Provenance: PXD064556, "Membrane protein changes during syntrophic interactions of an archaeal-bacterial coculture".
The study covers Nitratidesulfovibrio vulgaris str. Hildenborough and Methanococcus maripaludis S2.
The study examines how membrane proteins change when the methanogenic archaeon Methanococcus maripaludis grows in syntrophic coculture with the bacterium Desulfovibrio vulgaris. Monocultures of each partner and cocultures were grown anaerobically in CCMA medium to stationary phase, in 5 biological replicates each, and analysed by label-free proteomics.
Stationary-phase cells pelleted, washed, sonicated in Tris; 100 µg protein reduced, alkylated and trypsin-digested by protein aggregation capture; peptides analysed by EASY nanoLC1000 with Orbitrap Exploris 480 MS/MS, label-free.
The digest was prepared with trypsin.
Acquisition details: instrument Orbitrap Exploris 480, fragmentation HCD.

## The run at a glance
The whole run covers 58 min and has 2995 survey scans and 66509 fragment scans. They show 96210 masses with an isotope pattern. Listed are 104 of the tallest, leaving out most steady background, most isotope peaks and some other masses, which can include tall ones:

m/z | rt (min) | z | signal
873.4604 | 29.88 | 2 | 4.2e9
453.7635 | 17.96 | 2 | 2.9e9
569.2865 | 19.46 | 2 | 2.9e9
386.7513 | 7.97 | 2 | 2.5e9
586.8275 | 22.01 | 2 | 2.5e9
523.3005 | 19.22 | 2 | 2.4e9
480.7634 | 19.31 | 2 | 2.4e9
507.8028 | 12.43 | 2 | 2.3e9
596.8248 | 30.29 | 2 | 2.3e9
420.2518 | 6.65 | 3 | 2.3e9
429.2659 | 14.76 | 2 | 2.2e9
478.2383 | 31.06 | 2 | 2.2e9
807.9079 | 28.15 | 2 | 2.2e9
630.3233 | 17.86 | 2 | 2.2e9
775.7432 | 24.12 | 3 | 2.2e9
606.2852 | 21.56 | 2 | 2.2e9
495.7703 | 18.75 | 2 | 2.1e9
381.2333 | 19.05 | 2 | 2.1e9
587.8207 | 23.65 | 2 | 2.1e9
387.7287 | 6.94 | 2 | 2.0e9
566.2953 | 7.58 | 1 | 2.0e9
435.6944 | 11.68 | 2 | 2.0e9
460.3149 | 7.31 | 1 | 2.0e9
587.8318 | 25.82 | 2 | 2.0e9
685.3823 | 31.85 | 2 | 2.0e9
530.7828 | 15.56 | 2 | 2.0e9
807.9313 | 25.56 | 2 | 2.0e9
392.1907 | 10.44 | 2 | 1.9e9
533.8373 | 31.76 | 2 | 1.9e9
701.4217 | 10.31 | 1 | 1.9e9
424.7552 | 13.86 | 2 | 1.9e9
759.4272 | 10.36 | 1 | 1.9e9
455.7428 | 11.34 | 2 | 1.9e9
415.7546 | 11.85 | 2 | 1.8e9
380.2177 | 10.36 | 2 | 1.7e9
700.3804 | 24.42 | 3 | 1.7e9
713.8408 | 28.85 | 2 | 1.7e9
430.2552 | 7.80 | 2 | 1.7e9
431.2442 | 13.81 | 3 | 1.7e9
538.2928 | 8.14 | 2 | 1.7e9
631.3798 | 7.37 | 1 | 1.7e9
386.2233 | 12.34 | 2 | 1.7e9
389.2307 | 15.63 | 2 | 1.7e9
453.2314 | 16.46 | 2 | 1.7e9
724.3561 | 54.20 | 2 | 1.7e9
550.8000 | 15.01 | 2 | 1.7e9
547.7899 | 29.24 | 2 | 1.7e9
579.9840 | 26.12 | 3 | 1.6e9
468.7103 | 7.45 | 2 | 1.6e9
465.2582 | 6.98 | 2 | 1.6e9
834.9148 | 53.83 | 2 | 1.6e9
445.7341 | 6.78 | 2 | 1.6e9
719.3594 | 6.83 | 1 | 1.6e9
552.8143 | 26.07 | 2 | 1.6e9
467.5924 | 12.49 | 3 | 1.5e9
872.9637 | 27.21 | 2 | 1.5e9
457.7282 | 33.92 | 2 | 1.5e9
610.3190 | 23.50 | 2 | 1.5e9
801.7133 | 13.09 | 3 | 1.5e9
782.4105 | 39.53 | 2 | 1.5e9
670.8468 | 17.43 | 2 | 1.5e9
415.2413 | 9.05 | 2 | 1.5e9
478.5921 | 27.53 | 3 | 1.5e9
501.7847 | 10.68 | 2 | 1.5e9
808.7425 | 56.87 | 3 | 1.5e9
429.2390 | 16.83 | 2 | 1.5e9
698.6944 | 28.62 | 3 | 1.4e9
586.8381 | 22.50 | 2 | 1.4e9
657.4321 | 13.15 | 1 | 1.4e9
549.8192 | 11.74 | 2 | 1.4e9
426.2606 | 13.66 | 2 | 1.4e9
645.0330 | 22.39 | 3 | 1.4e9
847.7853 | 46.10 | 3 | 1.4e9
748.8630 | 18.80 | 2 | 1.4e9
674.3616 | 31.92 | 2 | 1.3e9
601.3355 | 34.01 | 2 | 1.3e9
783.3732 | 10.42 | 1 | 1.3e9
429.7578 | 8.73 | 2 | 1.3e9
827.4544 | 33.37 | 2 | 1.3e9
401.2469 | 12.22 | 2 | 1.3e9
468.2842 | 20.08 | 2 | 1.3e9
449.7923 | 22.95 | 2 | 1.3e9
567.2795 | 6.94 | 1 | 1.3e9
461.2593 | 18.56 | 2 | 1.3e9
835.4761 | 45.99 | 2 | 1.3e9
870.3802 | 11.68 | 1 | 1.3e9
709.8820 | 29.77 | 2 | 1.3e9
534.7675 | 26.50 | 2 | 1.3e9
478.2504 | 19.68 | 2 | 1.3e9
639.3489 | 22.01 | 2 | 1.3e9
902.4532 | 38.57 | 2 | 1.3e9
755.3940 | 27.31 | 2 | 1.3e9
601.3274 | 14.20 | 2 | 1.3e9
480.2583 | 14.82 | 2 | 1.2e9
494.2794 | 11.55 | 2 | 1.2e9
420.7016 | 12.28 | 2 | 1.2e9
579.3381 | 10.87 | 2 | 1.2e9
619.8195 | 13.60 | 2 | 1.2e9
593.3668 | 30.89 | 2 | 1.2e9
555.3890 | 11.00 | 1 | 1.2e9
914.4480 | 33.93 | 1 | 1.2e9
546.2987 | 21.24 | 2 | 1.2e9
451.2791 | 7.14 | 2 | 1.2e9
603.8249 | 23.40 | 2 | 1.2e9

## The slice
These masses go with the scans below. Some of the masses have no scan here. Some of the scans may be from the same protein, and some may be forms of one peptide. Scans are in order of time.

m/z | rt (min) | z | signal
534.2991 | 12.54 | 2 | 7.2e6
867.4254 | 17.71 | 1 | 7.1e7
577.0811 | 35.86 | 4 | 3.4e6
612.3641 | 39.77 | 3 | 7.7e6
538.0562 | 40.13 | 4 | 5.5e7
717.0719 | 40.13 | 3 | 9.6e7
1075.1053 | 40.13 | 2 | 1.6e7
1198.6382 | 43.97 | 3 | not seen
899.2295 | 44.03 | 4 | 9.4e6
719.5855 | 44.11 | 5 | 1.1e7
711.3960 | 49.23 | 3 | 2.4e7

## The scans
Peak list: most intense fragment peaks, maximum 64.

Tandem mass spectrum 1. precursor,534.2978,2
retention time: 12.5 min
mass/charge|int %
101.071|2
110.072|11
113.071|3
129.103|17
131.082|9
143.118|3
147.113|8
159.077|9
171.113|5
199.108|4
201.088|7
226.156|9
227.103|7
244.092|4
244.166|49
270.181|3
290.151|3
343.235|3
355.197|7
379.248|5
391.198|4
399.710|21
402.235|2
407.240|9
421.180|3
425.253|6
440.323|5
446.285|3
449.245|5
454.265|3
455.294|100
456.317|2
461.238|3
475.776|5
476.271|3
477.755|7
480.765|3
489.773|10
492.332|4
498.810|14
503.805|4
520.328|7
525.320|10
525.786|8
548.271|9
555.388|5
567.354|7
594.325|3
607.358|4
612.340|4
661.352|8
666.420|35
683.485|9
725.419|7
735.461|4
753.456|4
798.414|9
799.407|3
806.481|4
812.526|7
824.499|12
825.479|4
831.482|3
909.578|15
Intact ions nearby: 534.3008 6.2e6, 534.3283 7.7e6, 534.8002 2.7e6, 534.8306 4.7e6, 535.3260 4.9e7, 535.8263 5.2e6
ID: LGVHLSKNEA 99%
From: Response regulator (DVU_1427, Q72C57, Nitratidesulfovibrio vulgaris)
Annotated peaks: y_4 (461.238); y_5 (548.271); y_6 (661.352); y_7 (798.414); y_7++ (399.710); y_8++ (449.245); y_9++ (477.755); b_2 (171.113); b_3 (270.181); b_4 (407.240); b_5 (520.328); b_6 (607.358); b_7 (735.461); b_8++ (425.253); b_9++ (489.773); y_2-H2O (201.088); y_7-NH3++ (391.198); b_8-H2O (831.482); b_9-H2O++ (480.765); a_2 (143.118); a_4 (379.248); a_5 (492.332); parent-NH3++ (525.786); immonium H (110.072)

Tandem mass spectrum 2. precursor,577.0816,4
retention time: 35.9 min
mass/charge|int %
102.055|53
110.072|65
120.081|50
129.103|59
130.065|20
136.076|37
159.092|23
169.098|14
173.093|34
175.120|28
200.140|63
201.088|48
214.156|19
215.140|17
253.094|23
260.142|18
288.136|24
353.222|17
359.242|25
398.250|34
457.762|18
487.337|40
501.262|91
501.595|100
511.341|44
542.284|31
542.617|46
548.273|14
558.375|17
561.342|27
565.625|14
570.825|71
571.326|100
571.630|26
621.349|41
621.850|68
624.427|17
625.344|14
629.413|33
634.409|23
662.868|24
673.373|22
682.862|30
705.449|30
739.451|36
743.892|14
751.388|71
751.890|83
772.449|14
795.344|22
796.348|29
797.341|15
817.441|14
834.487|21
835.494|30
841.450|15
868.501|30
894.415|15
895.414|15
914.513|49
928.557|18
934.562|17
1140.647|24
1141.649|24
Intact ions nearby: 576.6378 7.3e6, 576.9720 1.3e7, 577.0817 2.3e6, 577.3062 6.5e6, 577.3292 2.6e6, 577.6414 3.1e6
ID: RQILLDEIEKLGVHLSKNEA 90%
From: Response regulator (DVU_1427, Q72C57, Nitratidesulfovibrio vulgaris)
Annotated peaks: y_5 (548.273); y_12++ (662.868); y_15++ (841.450); b_3 (398.250); b_4 (511.341); b_5 (624.427); b_6 (739.451); b_7 (868.501); y_2-H2O (201.088); b_16-NH3++ (914.513); immonium E (102.055); immonium H (110.072)

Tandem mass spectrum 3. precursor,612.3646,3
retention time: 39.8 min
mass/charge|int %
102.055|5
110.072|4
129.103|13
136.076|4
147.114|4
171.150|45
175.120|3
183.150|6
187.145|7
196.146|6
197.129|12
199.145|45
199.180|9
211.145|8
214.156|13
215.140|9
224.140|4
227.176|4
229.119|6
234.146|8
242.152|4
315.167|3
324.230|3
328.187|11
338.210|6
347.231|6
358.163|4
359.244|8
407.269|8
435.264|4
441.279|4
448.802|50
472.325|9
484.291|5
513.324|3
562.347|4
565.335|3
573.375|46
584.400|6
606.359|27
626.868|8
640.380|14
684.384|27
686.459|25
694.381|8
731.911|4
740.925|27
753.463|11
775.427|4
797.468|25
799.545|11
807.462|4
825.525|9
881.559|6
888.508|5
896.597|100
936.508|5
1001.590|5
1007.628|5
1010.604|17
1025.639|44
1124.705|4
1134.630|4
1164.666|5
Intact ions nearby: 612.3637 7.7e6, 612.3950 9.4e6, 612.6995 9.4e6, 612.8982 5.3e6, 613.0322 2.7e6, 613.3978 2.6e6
ID: QILLDEIEKLGVHLSK 99%
From: Response regulator (DVU_1427, Q72C57, Nitratidesulfovibrio vulgaris)
Annotated peaks: y_1 (147.114); y_2 (234.146); y_3 (347.231); y_4 (484.291); y_6 (640.380); y_7 (753.463); y_8 (881.559); y_8++ (441.279); y_9 (1010.604); y_10++ (562.347); y_12++ (684.384); y_13++ (740.925); y_14++ (797.468); b_2 (242.152); b_11++ (626.868); y_1-H2O (129.103); y_13-H2O++ (731.911); b_2-H2O (224.140); b_3-NH3 (338.210); b_5-H2O (565.335); b_6-H2O (694.381); b_7-H2O (807.462); b_8-H2O (936.508); a_2 (214.156); parent-H2O+++ (606.359); int. LDE (358.163); immonium E (102.055); immonium H (110.072)
Probably mixed in: VVEPLITLALR, charge 2, m/z 612.39; its peaks: y_1 (175.120); b_2 (199.145); b_3 (328.187); y_3 (359.244); y_4 (472.325); y_5 (573.375); y_6 (686.459); y_7 (799.545); y_8 (896.597); y_9 (1025.639); y_10 (1124.705)

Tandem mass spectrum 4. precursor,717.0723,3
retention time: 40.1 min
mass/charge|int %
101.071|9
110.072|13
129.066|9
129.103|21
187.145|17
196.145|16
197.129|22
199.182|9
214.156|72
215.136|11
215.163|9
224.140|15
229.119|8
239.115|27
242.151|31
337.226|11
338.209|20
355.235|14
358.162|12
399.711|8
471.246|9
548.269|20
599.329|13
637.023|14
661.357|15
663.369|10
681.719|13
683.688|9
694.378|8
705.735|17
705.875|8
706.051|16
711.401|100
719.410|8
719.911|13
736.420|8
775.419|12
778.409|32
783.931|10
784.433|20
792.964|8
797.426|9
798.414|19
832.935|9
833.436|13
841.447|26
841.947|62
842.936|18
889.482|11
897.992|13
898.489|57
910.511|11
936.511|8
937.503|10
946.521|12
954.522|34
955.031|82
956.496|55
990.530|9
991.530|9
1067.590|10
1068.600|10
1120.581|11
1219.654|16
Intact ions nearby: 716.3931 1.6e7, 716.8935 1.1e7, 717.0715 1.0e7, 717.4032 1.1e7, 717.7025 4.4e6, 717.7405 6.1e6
Compared with scan 2, the neutral mass is about 156.10 Da lighter. Recurring here: that scan's y_5 and y_15++. Shifted by that mass: that scan's b_3 to 242.151 (b_2 here), b_4 to 355.235 (b_3 here).
ID: QILLDEIEKLGVHLSKNEA 99%
From: Response regulator (DVU_1427, Q72C57, Nitratidesulfovibrio vulgaris)
Annotated peaks: y_5 (548.269); y_6 (661.357); y_7 (798.414); y_7++ (399.711); y_10 (1067.590); y_13++ (719.410); y_14++ (783.931); y_15++ (841.447); y_16++ (897.992); b_2 (242.151); b_3 (355.235); b_8 (954.522); y_14-NH3++ (775.419); y_15-NH3++ (832.935); y_16-NH3++ (889.482); b_2-H2O (224.140); b_3-H2O (337.226); b_3-NH3 (338.209); b_6-H2O (694.378); b_8-H2O (936.511); b_13-NH3++ (736.420); b_14-NH3++ (792.964); a_1 (101.071); a_2 (214.156); parent-NH3+++ (711.401); int. LD (229.119); int. LDE (358.162); int. LLDE (471.246); immonium H (110.072); y_13++ isotope (719.911); y_15-NH3++ isotope (833.436); y_10 isotope (1068.600)

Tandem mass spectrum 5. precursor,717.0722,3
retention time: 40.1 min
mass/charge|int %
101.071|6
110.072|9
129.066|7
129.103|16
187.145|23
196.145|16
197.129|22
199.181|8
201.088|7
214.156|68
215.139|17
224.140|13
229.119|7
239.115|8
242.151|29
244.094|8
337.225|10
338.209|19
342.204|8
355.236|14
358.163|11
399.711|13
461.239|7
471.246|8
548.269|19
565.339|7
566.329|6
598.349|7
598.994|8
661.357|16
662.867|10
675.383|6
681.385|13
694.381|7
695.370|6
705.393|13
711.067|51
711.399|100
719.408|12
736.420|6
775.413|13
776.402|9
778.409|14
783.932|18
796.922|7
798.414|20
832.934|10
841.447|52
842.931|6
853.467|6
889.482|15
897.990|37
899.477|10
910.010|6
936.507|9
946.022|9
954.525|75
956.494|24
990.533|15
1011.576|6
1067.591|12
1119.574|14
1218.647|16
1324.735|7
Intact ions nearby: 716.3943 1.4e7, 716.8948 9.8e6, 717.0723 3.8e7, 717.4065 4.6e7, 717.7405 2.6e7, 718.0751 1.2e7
Same precursor as scan 4 and at about the same time. Shared peaks include scan 4's y_6, y_7, y_7++, y_10, y_13++, y_14++, y_15++ and y_16++.
ID: QILLDEIEKLGVHLSKNEA 99%
From: Response regulator (DVU_1427, Q72C57, Nitratidesulfovibrio vulgaris)
Annotated peaks: y_4 (461.239); y_5 (548.269); y_6 (661.357); y_7 (798.414); y_7++ (399.711); y_10 (1067.591); y_12 (1324.735); y_12++ (662.867); y_13++ (719.408); y_14++ (783.932); y_15++ (841.447); y_16++ (897.990); y_16+++ (598.994); b_2 (242.151); b_3 (355.236); b_8 (954.525); b_10++ (598.349); y_2-H2O (201.088); y_14-NH3++ (775.413); y_15-NH3++ (832.934); y_16-NH3++ (889.482); y_17-NH3++ (946.022); b_2-H2O (224.140); b_3-H2O (337.225); b_3-NH3 (338.209); b_5-H2O (565.339); b_5-NH3 (566.329); b_6-H2O (694.381); b_6-NH3 (695.370); b_8-H2O (936.507); b_13-NH3++ (736.420); a_1 (101.071); a_2 (214.156); parent-H2O+++ (711.067); parent-NH3+++ (711.399); int. LD (229.119); int. NE (244.094); int. LLD (342.204); int. LDE (358.163); int. LLDE (471.246); immonium H (110.072)

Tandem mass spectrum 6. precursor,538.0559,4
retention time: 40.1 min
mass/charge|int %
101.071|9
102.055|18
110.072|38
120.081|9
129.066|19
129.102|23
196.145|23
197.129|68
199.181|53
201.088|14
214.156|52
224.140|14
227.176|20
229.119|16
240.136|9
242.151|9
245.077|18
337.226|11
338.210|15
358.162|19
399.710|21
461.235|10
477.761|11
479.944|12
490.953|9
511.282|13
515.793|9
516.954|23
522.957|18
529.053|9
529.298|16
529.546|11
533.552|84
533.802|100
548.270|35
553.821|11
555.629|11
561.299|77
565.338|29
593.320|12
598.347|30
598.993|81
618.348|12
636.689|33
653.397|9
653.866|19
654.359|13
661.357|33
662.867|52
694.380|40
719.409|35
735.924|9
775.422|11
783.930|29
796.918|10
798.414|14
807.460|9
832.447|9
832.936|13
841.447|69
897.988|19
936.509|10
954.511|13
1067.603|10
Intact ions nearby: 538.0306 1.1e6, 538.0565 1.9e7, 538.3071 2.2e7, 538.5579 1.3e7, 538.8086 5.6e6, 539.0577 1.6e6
The same neutral mass as scan 5, at another charge and at about the same time. The peaks in common include scan 5's y_7, y_7++, y_12++, y_13++, y_14++, y_15++, y_16++ and y_16+++.
ID: QILLDEIEKLGVHLSKNEA 99%
From: Response regulator (DVU_1427, Q72C57, Nitratidesulfovibrio vulgaris)
Annotated peaks: y_4 (461.235); y_5 (548.270); y_6 (661.357); y_7 (798.414); y_7++ (399.710); y_9++ (477.761); y_12++ (662.867); y_13++ (719.409); y_13+++ (479.944); y_14++ (783.930); y_14+++ (522.957); y_15++ (841.447); y_15+++ (561.299); y_16++ (897.988); y_16+++ (598.993); y_17+++ (636.689); b_2 (242.151); b_8 (954.511); b_10++ (598.347); y_2-H2O (201.088); y_12-H2O++ (653.866); y_12-NH3++ (654.359); y_14-NH3++ (775.422); y_15-H2O++ (832.447); y_15-NH3++ (832.936); b_2-H2O (224.140); b_3-H2O (337.226); b_3-NH3 (338.210); b_5-H2O (565.338); b_6-H2O (694.380); b_7-H2O (807.460); b_8-H2O (936.509); b_11-NH3++ (618.348); b_13-H2O++ (735.924); a_1 (101.071); a_2 (214.156); parent-H2O++++ (533.552); parent-NH3++++ (533.802); int. IL-CO (199.181); int. IL (227.176); int. LD (229.119); int. DE (245.077); int. LDE (358.162); immonium E (102.055); immonium H (110.072)

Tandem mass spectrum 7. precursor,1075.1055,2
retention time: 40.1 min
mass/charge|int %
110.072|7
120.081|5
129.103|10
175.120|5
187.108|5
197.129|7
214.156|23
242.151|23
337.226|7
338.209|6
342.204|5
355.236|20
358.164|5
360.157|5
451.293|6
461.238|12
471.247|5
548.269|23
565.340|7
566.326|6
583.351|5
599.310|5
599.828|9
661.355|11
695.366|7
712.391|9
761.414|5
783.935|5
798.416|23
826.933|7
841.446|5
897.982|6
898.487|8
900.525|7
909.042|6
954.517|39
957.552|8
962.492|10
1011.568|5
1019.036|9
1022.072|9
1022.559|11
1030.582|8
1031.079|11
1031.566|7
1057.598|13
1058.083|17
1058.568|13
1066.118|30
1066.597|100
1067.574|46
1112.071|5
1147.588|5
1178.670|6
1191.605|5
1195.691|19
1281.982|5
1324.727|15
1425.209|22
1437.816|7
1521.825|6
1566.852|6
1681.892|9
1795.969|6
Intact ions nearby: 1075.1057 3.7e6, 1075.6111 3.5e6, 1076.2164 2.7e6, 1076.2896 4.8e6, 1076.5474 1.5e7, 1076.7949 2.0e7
The same neutral mass as scan 4, at another charge and at about the same time. The peaks in common include that scan's b_3, b_8, y_5, y_6, y_7, y_14++, y_15++ and y_16++.
ID: QILLDEIEKLGVHLSKNEA 99%
From: Response regulator (DVU_1427, Q72C57, Nitratidesulfovibrio vulgaris)
Annotated peaks: y_4 (461.238); y_5 (548.269); y_6 (661.355); y_7 (798.416); y_12 (1324.727); y_13 (1437.816); y_14 (1566.852); y_14++ (783.935); y_15 (1681.892); y_15++ (841.446); y_16++ (897.982); b_2 (242.151); b_3 (355.236); b_5 (583.351); b_6 (712.391); b_8 (954.517); b_10 (1195.691); b_16++ (909.042); b_18++ (1030.582); b_3-H2O (337.226); b_3-NH3 (338.209); b_4-NH3 (451.293); b_5-H2O (565.340); b_5-NH3 (566.326); b_6-NH3 (695.366); b_10-NH3 (1178.670); b_16-NH3++ (900.525); b_17-NH3++ (957.552); b_18-NH3++ (1022.072); a_2 (214.156); parent-NH3++ (1066.597); int. LLD (342.204); int. LDE (358.164); int. LLDE (471.247); immonium H (110.072); y_16++ isotope (898.487); b_18++ isotope (1031.079)

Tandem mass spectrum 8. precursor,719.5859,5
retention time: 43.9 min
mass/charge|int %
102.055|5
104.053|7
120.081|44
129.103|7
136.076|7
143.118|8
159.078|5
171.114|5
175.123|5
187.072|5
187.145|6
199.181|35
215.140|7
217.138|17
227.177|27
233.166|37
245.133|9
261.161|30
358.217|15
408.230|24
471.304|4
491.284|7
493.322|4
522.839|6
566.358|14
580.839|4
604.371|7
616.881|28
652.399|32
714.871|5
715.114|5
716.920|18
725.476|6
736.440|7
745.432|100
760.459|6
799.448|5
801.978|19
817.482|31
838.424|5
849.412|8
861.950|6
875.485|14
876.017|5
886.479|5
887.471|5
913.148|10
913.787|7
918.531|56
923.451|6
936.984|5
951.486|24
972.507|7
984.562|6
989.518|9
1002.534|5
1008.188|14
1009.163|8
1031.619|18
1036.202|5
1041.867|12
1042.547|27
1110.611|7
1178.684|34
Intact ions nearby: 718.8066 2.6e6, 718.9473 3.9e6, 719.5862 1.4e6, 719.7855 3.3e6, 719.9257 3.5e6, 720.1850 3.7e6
ID: IIMLTGLDDSSEVHDAFFLGEATSYIVKPIRR 99%
From: Response regulator (DVU_1427, Q72C57, Nitratidesulfovibrio vulgaris)
Annotated peaks: y_1 (175.123); y_8++ (522.839); y_9++ (566.358); y_10++ (616.881); y_11++ (652.399); y_12++ (716.920); y_13++ (745.432); y_14++ (801.978); y_17++ (984.562); y_19++ (1110.611); y_24+++ (913.148); y_25+++ (951.486); y_27+++ (1008.188); y_28+++ (1041.867); b_2 (227.177); b_3 (358.217); b_4 (471.304); b_9 (972.507); b_16++ (849.412); a_2 (199.181); int. GL-CO (143.118); int. TG (159.078); int. GL (171.114); int. DA (187.072); int. LT-CO (187.145); int. LT (215.140); int. IM-CO (217.138); int. FL-CO (233.166); int. IM (245.133); int. FL (261.161); int. FFL (408.230); immonium E (102.055); immonium M (104.053); immonium F (120.081); immonium Y (136.076)

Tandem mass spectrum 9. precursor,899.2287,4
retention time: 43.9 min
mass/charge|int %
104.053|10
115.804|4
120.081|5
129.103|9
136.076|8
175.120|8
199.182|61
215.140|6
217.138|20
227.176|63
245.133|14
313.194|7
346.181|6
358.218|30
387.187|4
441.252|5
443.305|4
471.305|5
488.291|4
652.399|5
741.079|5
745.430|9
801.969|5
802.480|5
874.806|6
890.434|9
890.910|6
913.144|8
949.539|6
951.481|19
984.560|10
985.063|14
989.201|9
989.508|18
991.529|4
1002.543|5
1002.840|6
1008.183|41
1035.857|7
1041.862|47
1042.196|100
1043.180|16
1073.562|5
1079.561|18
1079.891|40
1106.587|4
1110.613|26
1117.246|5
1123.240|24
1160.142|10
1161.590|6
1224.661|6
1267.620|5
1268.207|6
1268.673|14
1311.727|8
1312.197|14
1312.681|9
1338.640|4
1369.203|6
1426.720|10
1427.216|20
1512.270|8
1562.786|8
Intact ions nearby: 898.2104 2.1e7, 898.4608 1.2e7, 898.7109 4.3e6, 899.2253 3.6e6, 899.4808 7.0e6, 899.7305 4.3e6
The same neutral mass as scan 8, in a different charge state and at about the same time. Recurring here: scan 8's y_13++, y_14++, y_17++, y_19++, y_24+++, y_25+++, y_27+++ and y_28+++.
ID: IIMLTGLDDSSEVHDAFFLGEATSYIVKPIRR 90%
From: Response regulator (DVU_1427, Q72C57, Nitratidesulfovibrio vulgaris)
Annotated peaks: y_1 (175.120); y_11++ (652.399); y_13++ (745.430); y_14++ (801.969); y_17++ (984.560); y_19++ (1110.613); y_20++ (1160.142); y_21++ (1224.661); y_23+++ (874.806); y_24++ (1369.203); y_24+++ (913.144); y_25++ (1426.720); y_25+++ (951.481); y_27+++ (1008.183); y_28+++ (1041.862); y_29+++ (1079.561); y_30+++ (1123.240); b_2 (227.176); b_3 (358.218); b_4 (471.305); a_2 (199.182); a_4 (443.305); int. LT (215.140); int. IM-CO (217.138); int. IM (245.133); int. MLT (346.181); int. TGLD (387.187); immonium M (104.053); immonium F (120.081); immonium Y (136.076); y_17++ isotope (985.063); y_28+++ isotope (1042.196); y_29+++ isotope (1079.891); y_25++ isotope (1427.216)

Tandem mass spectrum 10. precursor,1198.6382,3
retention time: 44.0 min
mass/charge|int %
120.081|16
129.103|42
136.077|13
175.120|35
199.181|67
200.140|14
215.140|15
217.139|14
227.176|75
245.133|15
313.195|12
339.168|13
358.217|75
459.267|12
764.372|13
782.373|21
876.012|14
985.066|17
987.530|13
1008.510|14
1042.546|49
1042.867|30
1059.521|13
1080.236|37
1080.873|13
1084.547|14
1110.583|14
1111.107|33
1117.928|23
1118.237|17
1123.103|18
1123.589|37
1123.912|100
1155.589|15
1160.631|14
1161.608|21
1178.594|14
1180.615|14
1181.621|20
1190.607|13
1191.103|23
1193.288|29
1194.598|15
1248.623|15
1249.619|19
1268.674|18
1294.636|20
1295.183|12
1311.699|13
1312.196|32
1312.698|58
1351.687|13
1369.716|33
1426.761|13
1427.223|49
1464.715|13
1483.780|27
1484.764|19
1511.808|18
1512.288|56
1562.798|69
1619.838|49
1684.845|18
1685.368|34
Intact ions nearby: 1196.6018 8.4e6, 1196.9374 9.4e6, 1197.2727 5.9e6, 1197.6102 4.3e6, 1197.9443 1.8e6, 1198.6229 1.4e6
The same neutral mass as scan 8, at another charge and at about the same time. Shared peaks include that scan's b_2, b_3 and y_1.
ID: IIMLTGLDDSSEVHDAFFLGEATSYIVKPIRR 60%
From: Response regulator (DVU_1427, Q72C57, Nitratidesulfovibrio vulgaris), if the peptide is right
Annotated peaks: y_1 (175.120); y_19++ (1110.583); y_23++ (1311.699); b_2 (227.176); b_3 (358.217); b_10 (1059.521); a_2 (199.181); immonium F (120.081); immonium Y (136.077); y_23++ isotope (1312.196); y_23++ 2nd isotope (1312.698)

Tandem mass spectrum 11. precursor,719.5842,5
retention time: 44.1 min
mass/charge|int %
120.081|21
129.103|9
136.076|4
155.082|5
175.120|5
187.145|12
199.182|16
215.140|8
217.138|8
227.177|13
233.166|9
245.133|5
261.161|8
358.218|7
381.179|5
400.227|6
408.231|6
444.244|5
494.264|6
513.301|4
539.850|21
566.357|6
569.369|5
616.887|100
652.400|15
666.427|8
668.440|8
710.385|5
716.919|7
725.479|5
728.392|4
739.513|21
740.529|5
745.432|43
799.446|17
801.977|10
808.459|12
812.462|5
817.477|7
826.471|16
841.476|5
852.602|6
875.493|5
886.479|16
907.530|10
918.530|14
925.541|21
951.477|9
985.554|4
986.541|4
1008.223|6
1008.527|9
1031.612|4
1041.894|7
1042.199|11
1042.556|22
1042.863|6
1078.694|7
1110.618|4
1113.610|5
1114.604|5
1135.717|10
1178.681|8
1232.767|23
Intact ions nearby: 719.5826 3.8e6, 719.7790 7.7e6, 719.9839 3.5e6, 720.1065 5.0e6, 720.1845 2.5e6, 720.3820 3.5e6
Same neutral mass as scan 9, at another charge and at about the same time. Shared peaks include scan 9's b_2, b_3, y_1, y_11++, y_13++, y_14++, y_19++ and y_25+++.
ID: IIMLTGLDDSSEVHDAFFLGEATSYIVKPIRR 90%
From: Response regulator (DVU_1427, Q72C57, Nitratidesulfovibrio vulgaris)
Annotated peaks: y_1 (175.120); y_9++ (566.357); y_10 (1232.767); y_10++ (616.887); y_11++ (652.400); y_12++ (716.919); y_13++ (745.432); y_14++ (801.977); y_15++ (875.493); y_19++ (1110.618); y_25+++ (951.477); b_2 (227.177); b_3 (358.218); a_2 (199.182); int. LT-CO (187.145); int. LT (215.140); int. IM-CO (217.138); int. FL-CO (233.166); int. IM (245.133); int. FL (261.161); int. FFL (408.231); immonium F (120.081); immonium Y (136.076)
Probably mixed in: EQKIDLVVPGPELPLVLGLK, charge 3, m/z 719.77; its peaks: y_7 (739.513); b_7 (826.471); y_8 (852.602); b_8 (925.541); y_10 (1078.694); y_11 (1135.717)

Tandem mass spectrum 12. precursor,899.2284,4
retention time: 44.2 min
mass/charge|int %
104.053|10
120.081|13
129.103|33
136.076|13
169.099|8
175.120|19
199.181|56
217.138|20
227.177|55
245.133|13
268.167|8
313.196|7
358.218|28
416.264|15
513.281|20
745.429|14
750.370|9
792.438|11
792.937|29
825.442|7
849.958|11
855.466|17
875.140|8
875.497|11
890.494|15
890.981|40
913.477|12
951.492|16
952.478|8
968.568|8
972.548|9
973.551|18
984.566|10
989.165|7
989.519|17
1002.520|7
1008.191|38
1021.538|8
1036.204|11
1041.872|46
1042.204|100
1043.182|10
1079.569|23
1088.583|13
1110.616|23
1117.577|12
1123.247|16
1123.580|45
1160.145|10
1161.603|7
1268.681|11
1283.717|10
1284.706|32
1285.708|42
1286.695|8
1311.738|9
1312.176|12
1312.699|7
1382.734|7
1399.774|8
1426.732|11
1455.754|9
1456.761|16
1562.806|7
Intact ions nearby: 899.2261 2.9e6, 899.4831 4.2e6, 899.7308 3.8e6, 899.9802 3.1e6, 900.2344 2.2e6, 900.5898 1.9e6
Same neutral mass as scan 11, in a different charge state and at about the same time. The peaks in common include that scan's b_2, b_3, y_1, y_13++, y_15++, y_19++ and y_25+++.
ID: IIMLTGLDDSSEVHDAFFLGEATSYIVKPIRR 90%
From: Response regulator (DVU_1427, Q72C57, Nitratidesulfovibrio vulgaris)
Annotated peaks: y_1 (175.120); y_13++ (745.429); y_15++ (875.497); y_17++ (984.566); y_19++ (1110.616); y_20++ (1160.145); y_25++ (1426.732); y_25+++ (951.492); y_26+++ (989.165); y_27+++ (1008.191); y_28+++ (1041.872); y_29+++ (1079.569); y_30+++ (1123.247); b_2 (227.177); b_3 (358.218); b_30+++ (1088.583); a_2 (199.181); immonium M (104.053); immonium F (120.081); immonium Y (136.076); y_28+++ isotope (1042.204); y_30+++ isotope (1123.580)

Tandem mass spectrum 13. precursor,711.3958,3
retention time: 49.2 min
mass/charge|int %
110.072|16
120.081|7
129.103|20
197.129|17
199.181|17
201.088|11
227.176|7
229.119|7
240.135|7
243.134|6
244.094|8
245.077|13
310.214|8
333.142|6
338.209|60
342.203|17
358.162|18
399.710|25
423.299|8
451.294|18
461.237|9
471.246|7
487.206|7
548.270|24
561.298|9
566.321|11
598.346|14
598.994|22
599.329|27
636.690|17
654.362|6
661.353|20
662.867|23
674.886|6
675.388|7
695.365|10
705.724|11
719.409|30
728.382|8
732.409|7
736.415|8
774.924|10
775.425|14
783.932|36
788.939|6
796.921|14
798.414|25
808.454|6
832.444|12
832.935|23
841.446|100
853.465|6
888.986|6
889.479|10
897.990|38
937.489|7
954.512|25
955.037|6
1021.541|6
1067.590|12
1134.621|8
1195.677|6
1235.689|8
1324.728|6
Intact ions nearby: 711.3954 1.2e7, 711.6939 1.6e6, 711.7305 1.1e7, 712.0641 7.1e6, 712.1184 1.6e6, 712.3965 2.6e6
Relative to scan 6, the neutral mass is about 17.03 Da lighter. The peaks in common include scan 6's y_7++, y_12++, y_13++, y_14++, y_15++, y_16++, y_16+++ and y_17+++. Moved by the same mass: that scan's b_8 to 937.489.
ID: [-17.0265]-QILLDEIEKLGVHLSKNEA 99%
From: Response regulator (DVU_1427, Q72C57, Nitratidesulfovibrio vulgaris)
Annotated peaks: y_3 (333.142); y_4 (461.237); y_5 (548.270); y_6 (661.353); y_7 (798.414); y_7++ (399.710); y_9 (954.512); y_10 (1067.590); y_11 (1195.677); y_11++ (598.346); y_12 (1324.728); y_12++ (662.867); y_13++ (719.409); y_14++ (783.932); y_15++ (841.446); y_16++ (897.990); y_16+++ (598.994); y_17+++ (636.690); b_3 (338.209); b_4 (451.294); b_5 (566.321); b_6 (695.365); b_7 (808.454); b_8 (937.489); b_11 (1235.689); b_13++ (736.415); y_2-H2O (201.088); y_14-H2O++ (774.924); y_14-NH3++ (775.425); y_15-H2O++ (832.444); y_15-NH3++ (832.935); y_16-H2O++ (888.986); y_16-NH3++ (889.479); a_2 (197.129); a_3 (310.214); a_4 (423.299); parent-NH3+++ (705.724); int. IL-CO (199.181); int. IL (227.176); int. LD (229.119); int. EI (243.134); int. NE (244.094); int. DE (245.077); int. LLD (342.203); int. LDE (358.162); int. LLDE (471.246); int. DEIE (487.206); immonium H (110.072); y_16+++ isotope (599.329)

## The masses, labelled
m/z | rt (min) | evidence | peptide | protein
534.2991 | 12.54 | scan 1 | LGVHLSKNEA | Response regulator (Q72C57)
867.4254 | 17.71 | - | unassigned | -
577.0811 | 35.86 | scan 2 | RQILLDEIEKLGVHLSKNEA | Response regulator (Q72C57)
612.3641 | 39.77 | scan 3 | QILLDEIEKLGVHLSK | Response regulator (Q72C57)
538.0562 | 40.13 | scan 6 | QILLDEIEKLGVHLSKNEA | Response regulator (Q72C57)
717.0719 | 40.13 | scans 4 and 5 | QILLDEIEKLGVHLSKNEA | Response regulator (Q72C57)
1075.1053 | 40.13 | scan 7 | QILLDEIEKLGVHLSKNEA | Response regulator (Q72C57)
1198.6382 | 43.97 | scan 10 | IIMLTGLDDSSEVHDAFFLGEATSYIVKPIRR (uncertain) | Response regulator (Q72C57), if the peptide is right
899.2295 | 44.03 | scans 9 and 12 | IIMLTGLDDSSEVHDAFFLGEATSYIVKPIRR | Response regulator (Q72C57)
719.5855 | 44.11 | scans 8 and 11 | IIMLTGLDDSSEVHDAFFLGEATSYIVKPIRR | Response regulator (Q72C57)
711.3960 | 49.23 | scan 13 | [-17.0265]-QILLDEIEKLGVHLSKNEA | Response regulator (Q72C57)

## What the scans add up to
- Scans 1, 2, 3, 4, 5, 6, 7, 8, 9, 11, 12 and 13: 5 peptides of Response regulator (DVU_1427, Q72C57, Nitratidesulfovibrio vulgaris). These scans cover residues 87-137 of its 137 residues. Scan 10 may belong here too.